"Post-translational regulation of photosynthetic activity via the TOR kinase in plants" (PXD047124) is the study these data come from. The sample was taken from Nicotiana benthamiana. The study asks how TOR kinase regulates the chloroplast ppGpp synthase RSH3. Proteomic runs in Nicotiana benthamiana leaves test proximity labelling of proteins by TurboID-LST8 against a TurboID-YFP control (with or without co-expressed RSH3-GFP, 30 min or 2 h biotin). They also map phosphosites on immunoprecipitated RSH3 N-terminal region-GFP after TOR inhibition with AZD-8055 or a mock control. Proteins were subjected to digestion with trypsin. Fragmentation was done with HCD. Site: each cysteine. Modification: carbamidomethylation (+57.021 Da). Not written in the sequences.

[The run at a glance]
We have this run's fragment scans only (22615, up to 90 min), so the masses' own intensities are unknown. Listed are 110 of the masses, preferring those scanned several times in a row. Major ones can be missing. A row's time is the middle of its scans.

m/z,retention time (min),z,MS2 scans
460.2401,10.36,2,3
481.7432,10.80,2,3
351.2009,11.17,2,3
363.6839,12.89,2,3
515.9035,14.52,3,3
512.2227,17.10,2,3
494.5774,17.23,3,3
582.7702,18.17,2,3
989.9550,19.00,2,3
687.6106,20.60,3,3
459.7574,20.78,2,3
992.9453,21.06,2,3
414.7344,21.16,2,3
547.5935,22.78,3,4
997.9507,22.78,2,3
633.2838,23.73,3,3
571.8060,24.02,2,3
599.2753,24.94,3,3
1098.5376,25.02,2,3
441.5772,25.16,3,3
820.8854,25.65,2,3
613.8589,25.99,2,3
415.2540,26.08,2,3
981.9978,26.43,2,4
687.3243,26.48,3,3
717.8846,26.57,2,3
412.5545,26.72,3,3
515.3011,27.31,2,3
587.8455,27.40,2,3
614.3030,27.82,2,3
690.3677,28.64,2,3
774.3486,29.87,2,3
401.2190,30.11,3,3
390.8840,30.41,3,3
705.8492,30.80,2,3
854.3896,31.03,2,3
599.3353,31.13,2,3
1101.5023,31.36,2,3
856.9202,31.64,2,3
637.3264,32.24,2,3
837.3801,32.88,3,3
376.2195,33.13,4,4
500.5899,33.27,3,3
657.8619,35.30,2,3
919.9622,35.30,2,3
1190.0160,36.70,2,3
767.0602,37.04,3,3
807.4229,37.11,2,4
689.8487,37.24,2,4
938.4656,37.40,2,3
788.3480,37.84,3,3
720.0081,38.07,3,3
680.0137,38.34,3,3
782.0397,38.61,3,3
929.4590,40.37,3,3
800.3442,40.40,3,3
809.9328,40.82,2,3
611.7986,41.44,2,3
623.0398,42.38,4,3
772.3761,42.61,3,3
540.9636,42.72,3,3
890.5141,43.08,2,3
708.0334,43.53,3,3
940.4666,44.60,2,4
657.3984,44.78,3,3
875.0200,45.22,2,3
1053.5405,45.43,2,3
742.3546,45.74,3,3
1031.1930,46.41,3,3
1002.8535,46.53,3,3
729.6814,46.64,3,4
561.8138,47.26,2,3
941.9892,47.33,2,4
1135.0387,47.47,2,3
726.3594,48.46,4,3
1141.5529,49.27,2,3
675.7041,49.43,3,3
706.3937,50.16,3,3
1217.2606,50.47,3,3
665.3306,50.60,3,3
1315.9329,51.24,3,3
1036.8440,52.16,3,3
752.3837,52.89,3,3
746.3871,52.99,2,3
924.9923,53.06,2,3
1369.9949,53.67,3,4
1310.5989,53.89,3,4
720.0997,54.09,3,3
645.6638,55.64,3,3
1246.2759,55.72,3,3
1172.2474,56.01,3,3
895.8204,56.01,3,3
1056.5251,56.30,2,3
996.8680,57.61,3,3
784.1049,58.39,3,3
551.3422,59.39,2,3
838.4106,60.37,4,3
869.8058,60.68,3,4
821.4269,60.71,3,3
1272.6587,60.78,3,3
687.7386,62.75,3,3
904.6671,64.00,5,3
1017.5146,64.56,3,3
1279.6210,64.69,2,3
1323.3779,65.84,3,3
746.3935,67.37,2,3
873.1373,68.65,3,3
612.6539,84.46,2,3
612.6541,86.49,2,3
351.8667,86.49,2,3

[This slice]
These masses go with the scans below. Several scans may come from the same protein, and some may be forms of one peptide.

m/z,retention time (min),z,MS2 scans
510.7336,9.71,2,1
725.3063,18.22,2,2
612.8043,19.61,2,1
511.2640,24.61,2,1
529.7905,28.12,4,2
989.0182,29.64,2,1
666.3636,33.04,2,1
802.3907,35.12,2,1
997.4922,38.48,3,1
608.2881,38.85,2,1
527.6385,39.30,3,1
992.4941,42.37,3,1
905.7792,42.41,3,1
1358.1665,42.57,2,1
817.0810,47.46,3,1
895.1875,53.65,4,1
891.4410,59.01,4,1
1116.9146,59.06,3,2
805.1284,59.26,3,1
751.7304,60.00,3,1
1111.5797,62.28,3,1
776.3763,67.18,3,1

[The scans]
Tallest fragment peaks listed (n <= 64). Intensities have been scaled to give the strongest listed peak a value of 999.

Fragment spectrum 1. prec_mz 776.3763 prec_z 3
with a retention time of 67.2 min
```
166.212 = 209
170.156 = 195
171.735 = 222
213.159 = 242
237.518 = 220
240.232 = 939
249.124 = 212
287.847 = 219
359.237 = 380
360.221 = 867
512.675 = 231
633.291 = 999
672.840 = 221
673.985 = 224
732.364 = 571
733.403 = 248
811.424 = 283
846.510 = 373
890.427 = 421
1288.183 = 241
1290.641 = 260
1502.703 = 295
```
Peak labels: no ion series assigned
First choice: none found

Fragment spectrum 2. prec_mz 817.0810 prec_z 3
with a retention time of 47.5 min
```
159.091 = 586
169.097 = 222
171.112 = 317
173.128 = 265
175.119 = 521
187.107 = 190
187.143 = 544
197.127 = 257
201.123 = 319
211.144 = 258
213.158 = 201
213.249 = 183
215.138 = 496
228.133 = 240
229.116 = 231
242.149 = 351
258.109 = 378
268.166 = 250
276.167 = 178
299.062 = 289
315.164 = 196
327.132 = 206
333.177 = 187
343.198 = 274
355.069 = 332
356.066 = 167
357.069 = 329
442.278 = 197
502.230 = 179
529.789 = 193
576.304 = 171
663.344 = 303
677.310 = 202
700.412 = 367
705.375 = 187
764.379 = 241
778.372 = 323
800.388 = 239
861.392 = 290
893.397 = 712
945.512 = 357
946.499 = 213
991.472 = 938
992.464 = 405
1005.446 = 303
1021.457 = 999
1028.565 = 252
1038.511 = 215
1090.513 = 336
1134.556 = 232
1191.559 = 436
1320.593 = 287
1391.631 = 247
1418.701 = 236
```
Peak labels: 175.12 y1 | 276.17 y2 | 576.30 y5 | 663.34 y6 | 778.37 y7 | 893.40 y8 | 1021.46 y9 | 1134.56 y10 | 1191.56 y11 | 1320.59 y12 | 1391.63 y13 | 258.11 b3 | 945.51 b9 | 502.23 y9-H2O++
First choice: AADLYGLQILAEGIQDDSSNVTR (confidence 99%)

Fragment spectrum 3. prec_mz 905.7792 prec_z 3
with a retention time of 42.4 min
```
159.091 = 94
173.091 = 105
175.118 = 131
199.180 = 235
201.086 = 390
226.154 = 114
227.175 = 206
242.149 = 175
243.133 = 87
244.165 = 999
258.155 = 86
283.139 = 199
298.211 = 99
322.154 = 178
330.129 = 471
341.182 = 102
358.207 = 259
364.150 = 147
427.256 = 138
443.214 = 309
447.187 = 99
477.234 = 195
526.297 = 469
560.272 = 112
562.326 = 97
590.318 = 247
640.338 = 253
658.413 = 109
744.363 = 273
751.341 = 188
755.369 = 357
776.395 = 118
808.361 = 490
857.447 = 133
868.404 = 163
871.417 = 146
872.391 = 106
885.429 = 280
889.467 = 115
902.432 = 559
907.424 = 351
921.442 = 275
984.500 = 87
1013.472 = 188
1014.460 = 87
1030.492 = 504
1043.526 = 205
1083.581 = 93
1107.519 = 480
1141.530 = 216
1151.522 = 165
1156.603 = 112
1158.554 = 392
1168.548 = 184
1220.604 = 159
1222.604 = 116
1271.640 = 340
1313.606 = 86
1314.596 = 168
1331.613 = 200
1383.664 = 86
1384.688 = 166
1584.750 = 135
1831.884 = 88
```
Peak labels: 244.17 y2 | 358.21 y3 | 526.30 y5 | 640.34 y6 | 755.37 y7 | 902.43 y8 | 1030.49 y9 | 1158.55 y10 | 1271.64 y11 | 201.09 b2 | 330.13 b3 | 443.21 b4 | 885.43 b8 | 1168.55 b11 | 1331.61 b12 | 226.15 y2-H2O | 341.18 y3-NH3 | 1013.47 y9-NH3 | 1141.53 y10-NH3 | 868.40 b8-NH3 | 1151.52 b11-NH3 | 1313.61 b12-H2O | 1314.60 b12-NH3 | 173.09 a2 | 199.18 IL-CO internal | 227.18 IL internal | 242.15 LQ internal | 243.13 EI internal | 283.14 NPA internal | 447.19 PDAY internal | 560.27 PDAYI internal
First choice: AEEILNNTPDAYILQQFDNPANPK (confidence 99%)

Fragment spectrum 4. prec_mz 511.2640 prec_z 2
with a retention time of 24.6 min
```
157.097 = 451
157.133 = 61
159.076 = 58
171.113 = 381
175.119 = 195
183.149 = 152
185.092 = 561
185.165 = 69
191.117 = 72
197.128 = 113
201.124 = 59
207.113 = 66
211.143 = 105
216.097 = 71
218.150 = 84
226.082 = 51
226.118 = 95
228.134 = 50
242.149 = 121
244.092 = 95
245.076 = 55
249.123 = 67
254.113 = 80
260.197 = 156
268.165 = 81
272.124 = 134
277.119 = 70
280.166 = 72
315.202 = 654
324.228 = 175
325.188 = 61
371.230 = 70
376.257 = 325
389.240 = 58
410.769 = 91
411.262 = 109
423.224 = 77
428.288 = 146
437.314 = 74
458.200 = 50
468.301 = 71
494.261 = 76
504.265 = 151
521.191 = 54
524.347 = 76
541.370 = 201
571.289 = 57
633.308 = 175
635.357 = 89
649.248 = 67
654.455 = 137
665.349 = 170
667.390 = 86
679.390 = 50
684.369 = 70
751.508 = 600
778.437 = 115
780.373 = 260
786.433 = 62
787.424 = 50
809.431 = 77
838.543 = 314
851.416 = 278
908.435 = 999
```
Peak labels: 260.20 y2 | 389.24 y3 | 504.27 y4 | 633.31 y5 | 780.37 y6 | 851.42 y7 | 908.44 y8 | 171.11 b2 | 242.15 b3 | 371.23 y3-H2O | 521.19 FEDE internal
First choice: IGAFEDELK (confidence 99%)
Probable second peptide in the scan: SPSPLLLPAK, 2+, precursor 511.82. Ions: 185.09 b2 | 218.15 y2 | 272.12 b3 | 315.20 y3 | 428.29 y4 | 541.37 y5 | 654.46 y6 | 751.51 y7 | 838.54 y8

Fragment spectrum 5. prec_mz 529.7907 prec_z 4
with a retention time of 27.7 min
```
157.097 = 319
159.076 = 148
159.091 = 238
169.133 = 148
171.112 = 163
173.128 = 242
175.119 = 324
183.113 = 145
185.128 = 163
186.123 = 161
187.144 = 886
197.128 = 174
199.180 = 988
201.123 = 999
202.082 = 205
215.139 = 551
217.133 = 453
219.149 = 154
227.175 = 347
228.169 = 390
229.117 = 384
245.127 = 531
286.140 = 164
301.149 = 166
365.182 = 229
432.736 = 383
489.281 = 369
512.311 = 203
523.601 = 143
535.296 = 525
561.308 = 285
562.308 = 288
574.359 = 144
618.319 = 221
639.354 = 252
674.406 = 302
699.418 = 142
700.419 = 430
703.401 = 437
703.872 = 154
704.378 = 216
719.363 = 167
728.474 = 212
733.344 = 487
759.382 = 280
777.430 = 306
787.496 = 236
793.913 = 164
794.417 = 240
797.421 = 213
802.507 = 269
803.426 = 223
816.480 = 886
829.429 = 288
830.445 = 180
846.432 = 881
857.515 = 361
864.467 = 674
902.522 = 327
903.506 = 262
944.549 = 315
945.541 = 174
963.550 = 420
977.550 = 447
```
Peak labels: 535.30 y5 | 777.43 y8 | 864.47 y9 | 432.74 y9++ | 977.55 y10 | 489.28 y10++ | 639.35 y13++ | 703.87 y14++ | 227.18 b2 | 512.31 b5 | 793.91 y16-H2O++ | 794.42 y16-NH3++ | 199.18 a2 | 202.08 SGG internal | 286.14 GVE internal | 301.15 SNV internal | 704.38 y14++ M+1
First choice: IIGVEPTESNVLSGGKPGPHK (confidence 90%)

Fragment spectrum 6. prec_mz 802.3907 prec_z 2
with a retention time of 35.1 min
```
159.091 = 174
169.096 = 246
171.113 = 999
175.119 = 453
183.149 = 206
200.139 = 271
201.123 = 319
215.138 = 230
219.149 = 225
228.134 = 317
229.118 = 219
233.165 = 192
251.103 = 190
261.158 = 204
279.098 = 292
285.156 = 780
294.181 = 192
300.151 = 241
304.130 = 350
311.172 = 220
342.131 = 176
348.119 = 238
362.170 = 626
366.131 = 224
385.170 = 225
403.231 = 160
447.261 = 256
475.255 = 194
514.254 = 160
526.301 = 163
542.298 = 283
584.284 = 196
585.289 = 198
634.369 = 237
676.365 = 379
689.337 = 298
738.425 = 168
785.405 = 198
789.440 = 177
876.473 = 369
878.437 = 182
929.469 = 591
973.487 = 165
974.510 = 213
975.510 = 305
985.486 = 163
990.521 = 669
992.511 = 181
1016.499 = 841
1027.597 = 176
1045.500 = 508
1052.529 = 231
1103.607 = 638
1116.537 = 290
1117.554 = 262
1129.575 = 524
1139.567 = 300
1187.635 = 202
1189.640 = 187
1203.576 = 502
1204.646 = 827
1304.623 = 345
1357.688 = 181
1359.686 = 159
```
Peak labels: 294.18 y2 | 542.30 y4 | 689.34 y5 | 1045.50 y8 | 1116.54 y9 | 1203.58 y10 | 1304.62 y11 | 171.11 b2 | 300.15 b3 | 514.25 y8-H2O++ | 1139.57 y10-CH4SO
First choice: AVETSANELM(ox)TFFK (confidence 99%)
Probable second peptide in the scan: AVNITINSIGTELTR, 2+, precursor 801.45. Ions: 175.12 y1 | 285.16 b3 | 676.37 y6 | 876.47 y8 | 990.52 y9 | 1103.61 y10 | 1204.65 y11

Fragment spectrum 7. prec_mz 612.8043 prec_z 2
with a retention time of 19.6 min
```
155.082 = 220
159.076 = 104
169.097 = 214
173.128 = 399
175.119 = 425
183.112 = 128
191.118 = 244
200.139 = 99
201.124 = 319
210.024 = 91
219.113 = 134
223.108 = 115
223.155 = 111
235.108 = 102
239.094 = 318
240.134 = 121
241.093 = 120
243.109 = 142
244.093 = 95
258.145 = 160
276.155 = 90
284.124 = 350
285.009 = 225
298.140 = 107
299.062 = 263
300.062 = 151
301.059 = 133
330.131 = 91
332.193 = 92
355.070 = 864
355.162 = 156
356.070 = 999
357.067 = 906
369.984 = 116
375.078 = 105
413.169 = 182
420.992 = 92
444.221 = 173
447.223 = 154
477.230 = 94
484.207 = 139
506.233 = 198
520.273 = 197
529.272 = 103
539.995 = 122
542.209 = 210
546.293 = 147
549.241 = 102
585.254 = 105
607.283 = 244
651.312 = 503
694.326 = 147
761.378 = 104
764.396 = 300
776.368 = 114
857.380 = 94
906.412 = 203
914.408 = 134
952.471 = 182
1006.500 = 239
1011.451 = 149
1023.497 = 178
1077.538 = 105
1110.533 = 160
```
Peak labels: 332.19 y3 | 520.27 y5 | 651.31 y6 | 764.40 y7 | 1006.50 y9 | 1077.54 y10 | 219.11 b2 | 258.15 y2-NH3 | 191.12 a2
First choice: FANQIMSTGQK (confidence 90%)

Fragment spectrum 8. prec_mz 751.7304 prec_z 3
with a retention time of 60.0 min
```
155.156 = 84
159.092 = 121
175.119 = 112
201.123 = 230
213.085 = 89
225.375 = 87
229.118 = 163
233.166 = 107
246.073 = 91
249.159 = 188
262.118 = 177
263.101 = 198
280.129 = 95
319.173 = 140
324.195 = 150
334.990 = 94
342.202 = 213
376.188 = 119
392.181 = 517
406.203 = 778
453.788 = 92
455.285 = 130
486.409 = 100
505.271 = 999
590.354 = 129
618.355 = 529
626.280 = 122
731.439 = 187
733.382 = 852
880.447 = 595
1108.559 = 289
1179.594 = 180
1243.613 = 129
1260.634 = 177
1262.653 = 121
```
Peak labels: 175.12 y1 | 319.17 y3 | 406.20 y4 | 733.38 y7 | 880.45 y8 | 1108.56 y10 | 1179.59 y11 | 392.18 b3 | 505.27 b4 | 618.36 b5 | 731.44 b6 | 1260.63 b11 | 1262.65 y12-H2O | 1243.61 b11-NH3 | 249.16 a2 | 590.35 a5 | 201.12 DL-CO internal | 229.12 DL internal | 263.10 FD internal | 342.20 DLL internal | 376.19 DLF internal | 455.29 DLLL internal
First choice: LYDLLLQNTADLFDLVSSGR (confidence 99%)

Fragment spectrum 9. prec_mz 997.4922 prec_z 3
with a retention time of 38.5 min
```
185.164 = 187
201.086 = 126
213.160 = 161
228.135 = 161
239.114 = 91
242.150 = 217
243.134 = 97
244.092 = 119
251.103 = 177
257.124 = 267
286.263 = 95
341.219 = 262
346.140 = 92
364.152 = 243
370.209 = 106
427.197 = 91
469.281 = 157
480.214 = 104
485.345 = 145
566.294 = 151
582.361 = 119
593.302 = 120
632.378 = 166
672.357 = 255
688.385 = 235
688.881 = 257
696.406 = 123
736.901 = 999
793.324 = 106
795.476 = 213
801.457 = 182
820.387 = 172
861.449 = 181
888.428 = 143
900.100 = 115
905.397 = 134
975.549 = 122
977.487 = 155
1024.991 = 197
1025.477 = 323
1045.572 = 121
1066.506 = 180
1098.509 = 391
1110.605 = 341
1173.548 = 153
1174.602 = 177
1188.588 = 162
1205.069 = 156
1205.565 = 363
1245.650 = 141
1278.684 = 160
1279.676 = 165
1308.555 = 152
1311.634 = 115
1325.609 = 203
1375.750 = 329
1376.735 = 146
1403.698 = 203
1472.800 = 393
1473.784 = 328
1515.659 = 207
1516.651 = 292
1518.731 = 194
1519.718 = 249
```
Peak labels: 485.35 y4 | 632.38 y5 | 861.45 y7 | 1045.57 y9 | 1174.60 y10 | 1245.65 y11 | 1403.70 y13 | 1518.73 y14 | 1024.99 y19++ | 1098.51 y20++ | 1205.07 y22++ | 213.16 b2 | 341.22 b3 | 469.28 b4 | 582.36 b5 | 696.41 b6 | 795.48 b7 | 1066.51 y20-CH4SO++ | 185.16 a2 | 370.21 LQQ internal | 1205.57 y22++ M+1
First choice: VLQQLNVFSNDDVDSAAEALNDM(ox)PIKK (confidence 90%)

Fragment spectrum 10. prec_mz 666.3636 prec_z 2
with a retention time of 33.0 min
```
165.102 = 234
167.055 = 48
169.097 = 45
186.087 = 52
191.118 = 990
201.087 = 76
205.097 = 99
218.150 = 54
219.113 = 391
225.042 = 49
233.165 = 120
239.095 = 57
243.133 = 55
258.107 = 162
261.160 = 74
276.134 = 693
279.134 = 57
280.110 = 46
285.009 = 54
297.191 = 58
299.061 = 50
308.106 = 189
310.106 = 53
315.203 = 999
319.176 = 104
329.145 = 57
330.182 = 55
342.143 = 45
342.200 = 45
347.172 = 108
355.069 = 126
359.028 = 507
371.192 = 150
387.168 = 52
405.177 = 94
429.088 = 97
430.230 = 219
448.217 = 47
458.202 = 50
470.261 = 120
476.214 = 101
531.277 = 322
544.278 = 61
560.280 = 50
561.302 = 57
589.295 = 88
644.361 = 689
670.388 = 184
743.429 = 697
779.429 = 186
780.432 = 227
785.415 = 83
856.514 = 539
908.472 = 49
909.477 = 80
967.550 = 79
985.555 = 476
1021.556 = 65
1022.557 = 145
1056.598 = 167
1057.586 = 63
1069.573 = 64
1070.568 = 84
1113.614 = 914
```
Peak labels: 218.15 y2 | 315.20 y3 | 430.23 y4 | 531.28 y5 | 644.36 y6 | 743.43 y7 | 856.51 y8 | 985.56 y9 | 1056.60 y10 | 1113.61 y11 | 219.11 b2 | 276.13 b3 | 347.17 b4 | 476.21 b5 | 589.30 b6 | 297.19 y3-H2O | 967.55 y9-H2O | 458.20 b5-H2O | 191.12 a2 | 319.18 a4 | 448.22 a5 | 561.30 a6 | 169.10 PA internal | 201.09 AE internal | 205.10 FG internal | 243.13 EL internal | 258.11 GAE internal | 342.20 ELV internal | 371.19 GAEL internal | 405.18 FGAE internal
First choice: AFGAELVLTDPAK (confidence 99%)

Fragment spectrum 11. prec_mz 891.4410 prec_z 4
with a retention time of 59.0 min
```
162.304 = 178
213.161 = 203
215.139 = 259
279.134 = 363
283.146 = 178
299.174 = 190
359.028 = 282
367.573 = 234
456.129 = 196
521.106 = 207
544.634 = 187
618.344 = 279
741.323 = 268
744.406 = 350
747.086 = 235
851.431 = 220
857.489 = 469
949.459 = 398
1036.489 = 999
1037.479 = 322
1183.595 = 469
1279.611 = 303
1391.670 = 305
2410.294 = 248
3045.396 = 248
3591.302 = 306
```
Peak labels: 618.34 y6 | 949.46 y9 | 1036.49 y10 | 1391.67 y13 | 299.17 b3 | 744.41 b8 | 857.49 b9
First choice: IQGIGAGFIPGNLDQDVMDEVIEISSDEAVETAK picked at isotope +2 (confidence 60%)

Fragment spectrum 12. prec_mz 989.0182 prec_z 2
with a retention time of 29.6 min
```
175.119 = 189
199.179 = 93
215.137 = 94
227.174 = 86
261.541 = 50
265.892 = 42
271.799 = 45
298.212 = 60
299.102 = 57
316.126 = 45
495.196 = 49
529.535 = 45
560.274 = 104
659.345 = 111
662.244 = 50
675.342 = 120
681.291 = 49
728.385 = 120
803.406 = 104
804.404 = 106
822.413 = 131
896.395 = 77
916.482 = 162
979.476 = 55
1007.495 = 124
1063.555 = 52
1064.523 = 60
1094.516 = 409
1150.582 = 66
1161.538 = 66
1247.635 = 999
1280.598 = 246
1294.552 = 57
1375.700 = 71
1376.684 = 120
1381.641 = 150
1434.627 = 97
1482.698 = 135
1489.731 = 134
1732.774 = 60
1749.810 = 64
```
Peak labels: 175.12 y1 | 675.34 y6 | 803.41 y7 | 916.48 y8 | 1063.56 y9 | 1150.58 y10 | 1247.64 y11 | 1375.70 y12 | 1489.73 y13 | 227.17 b2 | 298.21 b3 | 728.39 b7 | 199.18 a2 | 804.40 y7 M+1
First choice: LLASTNQPSFIQDSQAVR picked at isotope +2 (confidence 99%)

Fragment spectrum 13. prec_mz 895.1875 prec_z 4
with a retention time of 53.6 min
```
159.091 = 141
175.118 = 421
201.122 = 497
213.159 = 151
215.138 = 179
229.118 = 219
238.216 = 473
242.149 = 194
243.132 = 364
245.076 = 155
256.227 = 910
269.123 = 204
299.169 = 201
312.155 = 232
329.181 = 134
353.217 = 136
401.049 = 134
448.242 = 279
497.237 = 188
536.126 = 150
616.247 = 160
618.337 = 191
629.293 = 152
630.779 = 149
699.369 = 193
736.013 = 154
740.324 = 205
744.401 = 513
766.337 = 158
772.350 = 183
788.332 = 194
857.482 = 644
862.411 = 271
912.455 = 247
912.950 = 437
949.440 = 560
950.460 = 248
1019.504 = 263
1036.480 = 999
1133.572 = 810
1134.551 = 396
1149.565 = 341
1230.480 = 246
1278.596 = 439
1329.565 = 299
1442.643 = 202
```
Peak labels: 448.24 y4 | 618.34 y6 | 862.41 y8 | 949.44 y9 | 1036.48 y10 | 1149.57 y11 | 1278.60 y12 | 242.15 b2 | 299.17 b3 | 744.40 b8 | 857.48 b9 | 201.12 y2-NH3 | 269.12 PGN internal | 497.24 PGNLD internal
First choice: IQGIGAGFIPGNLDQDVM(ox)DEVIEISSDEAVETAK picked at isotope +1 (confidence 45%) or IQGIGAGFIP(ox)GNLDQDVMDEVIEISSDEAVETAK picked at isotope +1 (confidence 40%)
Positional isomers that this scan does not fully resolve.

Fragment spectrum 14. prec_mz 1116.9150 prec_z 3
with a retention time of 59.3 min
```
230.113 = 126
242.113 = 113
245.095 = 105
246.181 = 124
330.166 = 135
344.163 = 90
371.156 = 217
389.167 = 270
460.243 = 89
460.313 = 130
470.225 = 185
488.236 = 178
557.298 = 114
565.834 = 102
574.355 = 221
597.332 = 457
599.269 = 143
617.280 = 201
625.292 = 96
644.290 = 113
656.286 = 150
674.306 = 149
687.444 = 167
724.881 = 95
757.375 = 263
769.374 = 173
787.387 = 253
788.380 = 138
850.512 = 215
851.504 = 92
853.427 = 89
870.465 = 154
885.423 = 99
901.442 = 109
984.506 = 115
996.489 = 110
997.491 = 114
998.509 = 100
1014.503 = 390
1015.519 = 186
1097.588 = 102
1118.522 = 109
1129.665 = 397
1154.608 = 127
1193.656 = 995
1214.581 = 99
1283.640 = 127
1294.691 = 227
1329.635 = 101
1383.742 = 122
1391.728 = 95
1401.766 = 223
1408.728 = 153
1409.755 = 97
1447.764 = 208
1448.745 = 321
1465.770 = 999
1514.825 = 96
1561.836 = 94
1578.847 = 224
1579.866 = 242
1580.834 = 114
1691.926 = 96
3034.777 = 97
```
Peak labels: 246.18 y2 | 460.31 y4 | 574.36 y5 | 687.44 y6 | 850.51 y7 | 1193.66 y10 | 597.33 y10++ | 1294.69 y11 | 1408.73 y12 | 1465.77 y13 | 1578.85 y14 | 1691.93 y15 | 389.17 b4 | 488.24 b5 | 617.28 b6 | 674.31 b7 | 787.39 b8 | 901.44 b9 | 1014.50 b10 | 1214.58 b12 | 1329.64 b13 | 1129.67 y10-CH4SO | 1391.73 y12-NH3 | 1401.77 y13-CH4SO | 1447.76 y13-H2O | 1448.75 y13-NH3 | 724.88 y13-NH3++ | 1561.84 y14-NH3 | 242.11 b3-H2O | 371.16 b4-H2O | 470.23 b5-H2O | 599.27 b6-H2O | 656.29 b7-H2O | 769.37 b8-H2O | 996.49 b10-H2O | 997.49 b10-NH3 | 460.24 a5 | 230.11 TQ internal | 245.10 PM(ox) internal | 330.17 TEV internal | 344.16 PM(ox)V internal
First choice: SATEVEGLNIAEDVTQLIGNTPM(ox)VYLNTIVK (confidence 99%)

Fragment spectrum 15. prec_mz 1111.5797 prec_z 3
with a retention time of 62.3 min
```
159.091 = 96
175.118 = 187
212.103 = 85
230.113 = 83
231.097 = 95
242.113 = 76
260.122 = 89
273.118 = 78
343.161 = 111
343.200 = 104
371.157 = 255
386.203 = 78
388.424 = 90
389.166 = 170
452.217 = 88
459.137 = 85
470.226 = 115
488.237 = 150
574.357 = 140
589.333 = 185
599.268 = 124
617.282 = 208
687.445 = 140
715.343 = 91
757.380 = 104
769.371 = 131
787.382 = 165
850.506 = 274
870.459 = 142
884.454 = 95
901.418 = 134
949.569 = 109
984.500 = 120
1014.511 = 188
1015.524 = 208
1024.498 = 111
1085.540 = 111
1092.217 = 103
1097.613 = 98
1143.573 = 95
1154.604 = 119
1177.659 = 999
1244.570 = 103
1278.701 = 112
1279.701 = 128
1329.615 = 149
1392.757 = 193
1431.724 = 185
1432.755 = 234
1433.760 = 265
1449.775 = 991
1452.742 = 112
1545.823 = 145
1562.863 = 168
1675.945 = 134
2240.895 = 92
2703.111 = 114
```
Relative to scan 14, the neutral mass is about 16.01 Da lighter. Shared peaks include that scan's b5, b6, b8, b10, b13, y5, y6 and y7. Shifted by that mass, divided by the ion's charge: that scan's y10 to 1177.66, y10++ to 589.33, y11 to 1278.70, y13 to 1449.78, y14 to 1562.86.
Peak labels: 574.36 y5 | 687.45 y6 | 850.51 y7 | 949.57 y8 | 1177.66 y10 | 589.33 y10++ | 1278.70 y11 | 1392.76 y12 | 1449.78 y13 | 1562.86 y14 | 1675.95 y15 | 260.12 b3 | 389.17 b4 | 488.24 b5 | 617.28 b6 | 787.38 b8 | 901.42 b9 | 1014.51 b10 | 1085.54 b11 | 1329.62 b13 | 1432.76 y13-NH3 | 1545.82 y14-NH3 | 242.11 b3-H2O | 371.16 b4-H2O | 470.23 b5-H2O | 599.27 b6-H2O | 769.37 b8-H2O | 212.10 TQ-H2O internal | 230.11 TQ internal | 231.10 TE internal | 273.12 GNT internal | 343.20 TQL internal | 386.20 IGNT internal | 1279.70 y11 M+1 | 1433.76 y13-NH3 M+1
First choice: SATEVEGLNIAEDVTQLIGNTPMVYLNTIVK (confidence 99%)

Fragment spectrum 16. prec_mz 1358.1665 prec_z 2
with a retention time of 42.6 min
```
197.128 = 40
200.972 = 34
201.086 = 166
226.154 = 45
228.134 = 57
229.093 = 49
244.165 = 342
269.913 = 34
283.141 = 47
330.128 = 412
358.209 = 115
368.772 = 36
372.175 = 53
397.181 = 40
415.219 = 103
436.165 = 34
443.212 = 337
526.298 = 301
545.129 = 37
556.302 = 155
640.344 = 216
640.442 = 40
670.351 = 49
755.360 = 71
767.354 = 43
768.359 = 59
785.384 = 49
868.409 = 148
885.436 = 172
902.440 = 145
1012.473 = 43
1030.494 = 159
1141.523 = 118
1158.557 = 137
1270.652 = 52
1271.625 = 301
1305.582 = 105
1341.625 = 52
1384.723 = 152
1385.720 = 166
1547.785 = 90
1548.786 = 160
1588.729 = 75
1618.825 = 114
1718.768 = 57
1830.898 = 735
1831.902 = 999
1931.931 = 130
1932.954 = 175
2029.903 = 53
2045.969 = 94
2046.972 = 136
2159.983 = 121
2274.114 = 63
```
Same neutral mass as scan 3, in a different charge state and at about the same time. The peaks in common include scan 3's y3, y5, y6, y7, y8, y9, y10 and y11.
Peak labels: 244.17 y2 | 358.21 y3 | 526.30 y5 | 640.34 y6 | 755.36 y7 | 902.44 y8 | 1030.49 y9 | 1158.56 y10 | 1271.63 y11 | 1384.72 y12 | 1547.79 y13 | 1618.83 y14 | 1830.90 y16 | 1931.93 y17 | 2045.97 y18 | 201.09 b2 | 330.13 b3 | 443.21 b4 | 556.30 b5 | 670.35 b6 | 885.44 b8 | 226.15 y2-H2O | 1012.47 y9-H2O | 1141.52 y10-NH3 | 767.35 b7-NH3 | 868.41 b8-NH3 | 415.22 a4 | 228.13 LN internal | 229.09 NN internal | 283.14 NPA internal | 372.18 EEI internal | 397.18 NPAN internal | 1385.72 y12 M+1 | 1548.79 y13 M+1 | 1831.90 y16 M+1 | 2046.97 y18 M+1
First choice: AEEILNNTPDAYILQQFDNPANPK (confidence 99%)

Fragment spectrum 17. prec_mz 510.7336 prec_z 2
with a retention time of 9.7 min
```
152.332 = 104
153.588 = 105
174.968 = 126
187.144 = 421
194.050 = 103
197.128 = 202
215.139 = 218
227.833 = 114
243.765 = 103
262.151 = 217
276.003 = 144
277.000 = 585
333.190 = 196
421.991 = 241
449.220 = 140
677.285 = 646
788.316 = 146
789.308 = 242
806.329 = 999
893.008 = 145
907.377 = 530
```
Peak labels: 262.15 y2 | 333.19 y3 | 677.29 y6 | 806.33 y7 | 907.38 y8 | 215.14 b2 | 788.32 y7-H2O | 789.31 y7-NH3 | 197.13 b2-H2O | 187.14 a2
First choice: LTENDDASR (confidence 99%)

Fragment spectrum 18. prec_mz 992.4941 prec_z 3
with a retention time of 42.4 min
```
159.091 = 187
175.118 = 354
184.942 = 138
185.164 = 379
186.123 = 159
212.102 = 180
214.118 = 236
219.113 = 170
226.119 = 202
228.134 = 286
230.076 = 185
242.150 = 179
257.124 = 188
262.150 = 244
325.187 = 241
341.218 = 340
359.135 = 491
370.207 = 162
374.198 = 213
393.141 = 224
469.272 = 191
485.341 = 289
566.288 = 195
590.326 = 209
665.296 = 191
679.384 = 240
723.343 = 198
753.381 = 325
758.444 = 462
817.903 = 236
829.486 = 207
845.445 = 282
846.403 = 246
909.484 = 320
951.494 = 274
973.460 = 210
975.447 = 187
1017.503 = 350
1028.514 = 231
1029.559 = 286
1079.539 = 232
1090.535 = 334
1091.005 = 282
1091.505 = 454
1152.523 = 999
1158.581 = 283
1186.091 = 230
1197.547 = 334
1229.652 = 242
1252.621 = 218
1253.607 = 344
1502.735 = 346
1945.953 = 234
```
Relative to scan 9, this peptide measures about 14.99 Da lighter. The peaks in common include that scan's b3, b4 and y4. Moved by the same mass, divided by the ion's charge: that scan's y20++ to 1091.01, y22++ to 1197.55.
Peak labels: 485.34 y4 | 845.45 y7 | 1229.65 y11 | 1502.74 y14 | 1091.01 y20++ | 1197.55 y22++ | 341.22 b3 | 469.27 b4 | 1029.56 b9 | 679.38 b6-NH3 | 185.16 a2 | 370.21 LQQ internal | 1091.51 y20++ M+1
First choice: VLQQLNVFSN(deam)DDVDSAAEALNDMPIKK (confidence 60%) or VLQQLN(deam)VFSNDDVDSAAEALNDMPIKK (confidence 25%)

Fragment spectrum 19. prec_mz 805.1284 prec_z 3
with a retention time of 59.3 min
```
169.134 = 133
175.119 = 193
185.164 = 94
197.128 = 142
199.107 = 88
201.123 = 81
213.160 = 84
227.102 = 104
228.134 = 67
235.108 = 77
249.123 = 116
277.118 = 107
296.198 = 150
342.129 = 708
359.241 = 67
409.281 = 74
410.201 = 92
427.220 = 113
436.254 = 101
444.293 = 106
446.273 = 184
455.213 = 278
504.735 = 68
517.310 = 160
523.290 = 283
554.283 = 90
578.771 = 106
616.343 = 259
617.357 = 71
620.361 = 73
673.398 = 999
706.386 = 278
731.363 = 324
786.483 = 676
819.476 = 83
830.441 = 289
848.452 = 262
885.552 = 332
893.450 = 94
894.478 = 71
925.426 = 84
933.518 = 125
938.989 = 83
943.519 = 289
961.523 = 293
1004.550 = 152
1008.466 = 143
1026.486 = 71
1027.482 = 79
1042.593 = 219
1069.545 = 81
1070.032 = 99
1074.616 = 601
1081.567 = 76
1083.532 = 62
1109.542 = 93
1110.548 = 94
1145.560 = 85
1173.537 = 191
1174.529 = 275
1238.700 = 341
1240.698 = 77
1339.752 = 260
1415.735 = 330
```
Peak labels: 175.12 y1 | 359.24 y3 | 446.27 y4 | 517.31 y5 | 673.40 y7 | 786.48 y8 | 885.55 y9 | 1339.75 y13 | 410.20 b4 | 523.29 b5 | 848.45 b8 | 961.52 b9 | 1074.62 b10 | 1415.74 b13 | 731.36 b7-H2O | 830.44 b8-H2O | 943.52 b9-H2O | 185.16 VI-CO internal | 199.11 PE-CO internal | 213.16 VI internal | 227.10 PE internal | 228.13 GVA internal | 342.13 PED internal | 436.25 PPQI internal | 455.21 LPED internal | 554.28 PEDIV internal
First choice: SPPQIPEVILPEDIVLGVASALR (confidence 99%)
Probable second peptide in the scan: RM(ox)PTFFETFPVVLVDGDGIVR, 3+, precursor 804.42. Ions: 444.29 y4 | 616.34 y6 | 925.43 b7 | 1042.59 y10 | 1173.54 b9

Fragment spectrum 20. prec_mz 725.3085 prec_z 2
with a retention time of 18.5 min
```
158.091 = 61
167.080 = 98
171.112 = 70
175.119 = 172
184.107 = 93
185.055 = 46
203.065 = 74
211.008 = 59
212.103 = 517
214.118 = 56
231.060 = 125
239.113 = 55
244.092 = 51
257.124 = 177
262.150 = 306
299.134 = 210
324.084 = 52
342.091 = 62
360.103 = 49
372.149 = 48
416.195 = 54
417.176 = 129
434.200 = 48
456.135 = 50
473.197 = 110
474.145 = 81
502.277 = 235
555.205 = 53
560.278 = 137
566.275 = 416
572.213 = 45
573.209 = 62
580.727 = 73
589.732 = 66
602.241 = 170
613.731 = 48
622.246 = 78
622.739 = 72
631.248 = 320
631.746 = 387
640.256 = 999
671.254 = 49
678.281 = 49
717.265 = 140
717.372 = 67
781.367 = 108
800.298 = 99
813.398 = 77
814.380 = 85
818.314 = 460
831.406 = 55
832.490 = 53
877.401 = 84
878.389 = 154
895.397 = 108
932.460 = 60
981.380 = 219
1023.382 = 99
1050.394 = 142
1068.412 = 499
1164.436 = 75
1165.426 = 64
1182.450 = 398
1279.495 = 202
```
Peak labels: 257.12 y2 | 372.15 y3 | 473.20 y4 | 602.24 y5 | 717.27 y6 | 818.31 y7 | 981.38 y8 | 1068.41 y9 | 1182.45 y10 | 1279.50 y11 | 640.26 y11++ | 171.11 b2 | 239.11 y2-H2O | 800.30 y7-H2O | 1050.39 y9-H2O | 1164.44 y10-H2O | 1165.43 y10-NH3 | 631.25 y11-H2O++ | 631.75 y11-NH3++ | 184.11 PN-CO internal | 212.10 PN internal | 299.13 PNS internal
First choice: GIPNSYTDETDHT (confidence 99%)

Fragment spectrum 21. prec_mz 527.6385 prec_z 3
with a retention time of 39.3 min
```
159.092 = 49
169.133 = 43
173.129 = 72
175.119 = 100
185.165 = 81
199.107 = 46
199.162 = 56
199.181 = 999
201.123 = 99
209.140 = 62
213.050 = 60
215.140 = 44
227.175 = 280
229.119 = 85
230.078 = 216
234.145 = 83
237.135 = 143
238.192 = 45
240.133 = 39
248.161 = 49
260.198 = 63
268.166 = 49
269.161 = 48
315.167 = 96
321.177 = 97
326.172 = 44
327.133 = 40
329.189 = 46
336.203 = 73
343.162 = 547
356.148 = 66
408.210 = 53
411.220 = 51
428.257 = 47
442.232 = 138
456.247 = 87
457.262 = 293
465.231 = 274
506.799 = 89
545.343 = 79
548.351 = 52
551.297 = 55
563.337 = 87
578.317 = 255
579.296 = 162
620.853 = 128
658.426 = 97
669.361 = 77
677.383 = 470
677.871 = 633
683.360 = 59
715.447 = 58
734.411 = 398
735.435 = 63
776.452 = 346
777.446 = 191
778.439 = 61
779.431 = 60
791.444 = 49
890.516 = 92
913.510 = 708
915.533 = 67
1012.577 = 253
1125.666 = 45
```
Peak labels: 234.15 y2 | 321.18 y3 | 408.21 y4 | 465.23 y5 | 578.32 y6 | 677.38 y7 | 776.45 y8 | 913.51 y9 | 457.26 y9++ | 1012.58 y10 | 506.80 y10++ | 1125.67 y11 | 563.34 y11++ | 620.85 y12++ | 677.87 y13++ | 734.41 y14++ | 227.18 b2 | 456.25 b4 | 669.36 y13-NH3++ | 199.18 a2 | 201.12 DL-CO internal | 209.14 VH-CO internal | 229.12 DL internal | 230.08 ND internal | 237.14 VH internal | 336.20 VHV internal | 343.16 LND internal | 442.23 NDLV internal
First choice: LLNDLVHVVIGSSSK (confidence 99%)

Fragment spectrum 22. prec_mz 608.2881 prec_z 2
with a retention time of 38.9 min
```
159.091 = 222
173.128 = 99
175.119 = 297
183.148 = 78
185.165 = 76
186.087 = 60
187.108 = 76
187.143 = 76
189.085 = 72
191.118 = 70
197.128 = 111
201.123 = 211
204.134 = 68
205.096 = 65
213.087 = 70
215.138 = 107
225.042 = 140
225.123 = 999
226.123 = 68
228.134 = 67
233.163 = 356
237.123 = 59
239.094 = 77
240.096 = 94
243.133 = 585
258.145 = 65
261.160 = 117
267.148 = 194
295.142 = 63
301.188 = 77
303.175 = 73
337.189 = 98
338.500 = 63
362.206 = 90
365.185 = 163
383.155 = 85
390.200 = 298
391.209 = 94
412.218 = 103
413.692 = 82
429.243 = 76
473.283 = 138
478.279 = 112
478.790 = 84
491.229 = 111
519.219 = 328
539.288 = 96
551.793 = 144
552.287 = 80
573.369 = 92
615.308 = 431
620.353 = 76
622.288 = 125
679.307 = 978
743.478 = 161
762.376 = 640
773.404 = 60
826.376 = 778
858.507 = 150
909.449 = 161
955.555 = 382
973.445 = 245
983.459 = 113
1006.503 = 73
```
Peak labels: 365.19 y3 | 622.29 y5 | 679.31 y6 | 826.38 y7 | 413.69 y7++ | 973.45 y8 | 243.13 b2 | 390.20 b3 | 201.12 y2-NH3 | 301.19 y3-CH4SO | 429.24 y4-CH4SO | 615.31 y6-CH4SO | 762.38 y7-CH4SO | 909.45 y8-CH4SO | 225.12 b2-H2O | 215.14 a2 | 362.21 a3 | 205.10 FG internal | 233.16 LF-CO internal | 261.16 LF internal | 267.15 FF-CO internal | 295.14 FF internal
First choice: (ac)-SLFFGEQM(ox)AK (confidence 98%)

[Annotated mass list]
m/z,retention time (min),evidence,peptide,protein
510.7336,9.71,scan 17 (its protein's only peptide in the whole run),LTENDDASR,"Chaperone protein ClpD, chloroplastic isoform X1 (A0A1U7Y0F0) (rests on one peptide)"
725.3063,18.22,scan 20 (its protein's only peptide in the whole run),GIPNSYTDETDHT,cob (rests on one peptide)
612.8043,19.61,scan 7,FANQIMSTGQK,Vesicle-fusing ATPase (A0A1S4CCB8)
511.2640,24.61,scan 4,IGAFEDELK,TPA1
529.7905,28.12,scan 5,IIGVEPTESNVLSGGKPGPHK,Cysteine synthase (A0A1U7W303)
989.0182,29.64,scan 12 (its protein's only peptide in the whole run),LLASTNQPSFIQDSQAVR picked at isotope +2,ATP-dependent 6-phosphofructokinase (A0A1U7YML7) (rests on one peptide)
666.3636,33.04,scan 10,AFGAELVLTDPAK,Cysteine synthase (A0A1U7W303)
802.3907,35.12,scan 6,AVETSANELM(ox)TFFK,a variant or close relative of Pyruvate dehydrogenase E1 component subunit alpha (A0A1U7XB99)
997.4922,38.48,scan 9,VLQQLNVFSNDDVDSAAEALNDM(ox)PIKK,Vesicle-fusing ATPase (A0A1S4CCB8)
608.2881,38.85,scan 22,(ac)-SLFFGEQM(ox)AK,Aquaporin PIP2 1 (A0A0A8WJH5)
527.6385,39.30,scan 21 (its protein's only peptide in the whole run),LLNDLVHVVIGSSSK,14 kDa proline-rich protein DC2.15-like (A0A1U7YI39) (rests on one peptide)
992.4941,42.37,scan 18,VLQQLNVFSN(deam)DDVDSAAEALNDMPIKK (uncertain),Vesicle-fusing ATPase (A0A1S4CCB8)
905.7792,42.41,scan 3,AEEILNNTPDAYILQQFDNPANPK,Cysteine synthase (A0A1U7W303)
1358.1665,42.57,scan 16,AEEILNNTPDAYILQQFDNPANPK,Cysteine synthase (A0A1U7W303)
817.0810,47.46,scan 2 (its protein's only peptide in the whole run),AADLYGLQILAEGIQDDSSNVTR,Arogenate dehydratase (A0A1U7W219) (rests on one peptide)
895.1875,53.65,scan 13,IQGIGAGFIPGNLDQDVM(ox)DEVIEISSDEAVETAK picked at isotope +1 (site uncertain),Cysteine synthase (A0A1U7W303)
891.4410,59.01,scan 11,IQGIGAGFIPGNLDQDVMDEVIEISSDEAVETAK picked at isotope +2 (uncertain),"Cysteine synthase (A0A1U7W303), if the peptide is right"
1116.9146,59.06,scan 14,SATEVEGLNIAEDVTQLIGNTPM(ox)VYLNTIVK,Cysteine synthase (A0A1U7W303)
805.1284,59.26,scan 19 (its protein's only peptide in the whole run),SPPQIPEVILPEDIVLGVASALR,Reticulon-like protein (A0A1U7VC26) (rests on one peptide)
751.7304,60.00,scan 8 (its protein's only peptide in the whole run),LYDLLLQNTADLFDLVSSGR,Signal recognition particle subunit SRP68 (A0A1U7WLK5) (rests on one peptide)
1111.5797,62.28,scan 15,SATEVEGLNIAEDVTQLIGNTPMVYLNTIVK,Cysteine synthase (A0A1U7W303)
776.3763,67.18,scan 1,unknown,-

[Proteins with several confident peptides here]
- Scans 3, 5, 10, 13, 14, 15 and 16: 5 peptides of Cysteine synthase (LOC104219371, A0A1U7W303, Nicotiana sylvestris). These scans cover residues 61-91, 176-188, 197-220 and 267-321 of its 387 residues. Scan 11 may belong here too.
- Scans 7, 9 and 18: 2 peptides of Vesicle-fusing ATPase (LOC107817451, A0A1S4CCB8, Nicotiana tabacum). These scans cover residues 132-142 and 671-697 of its 739 residues.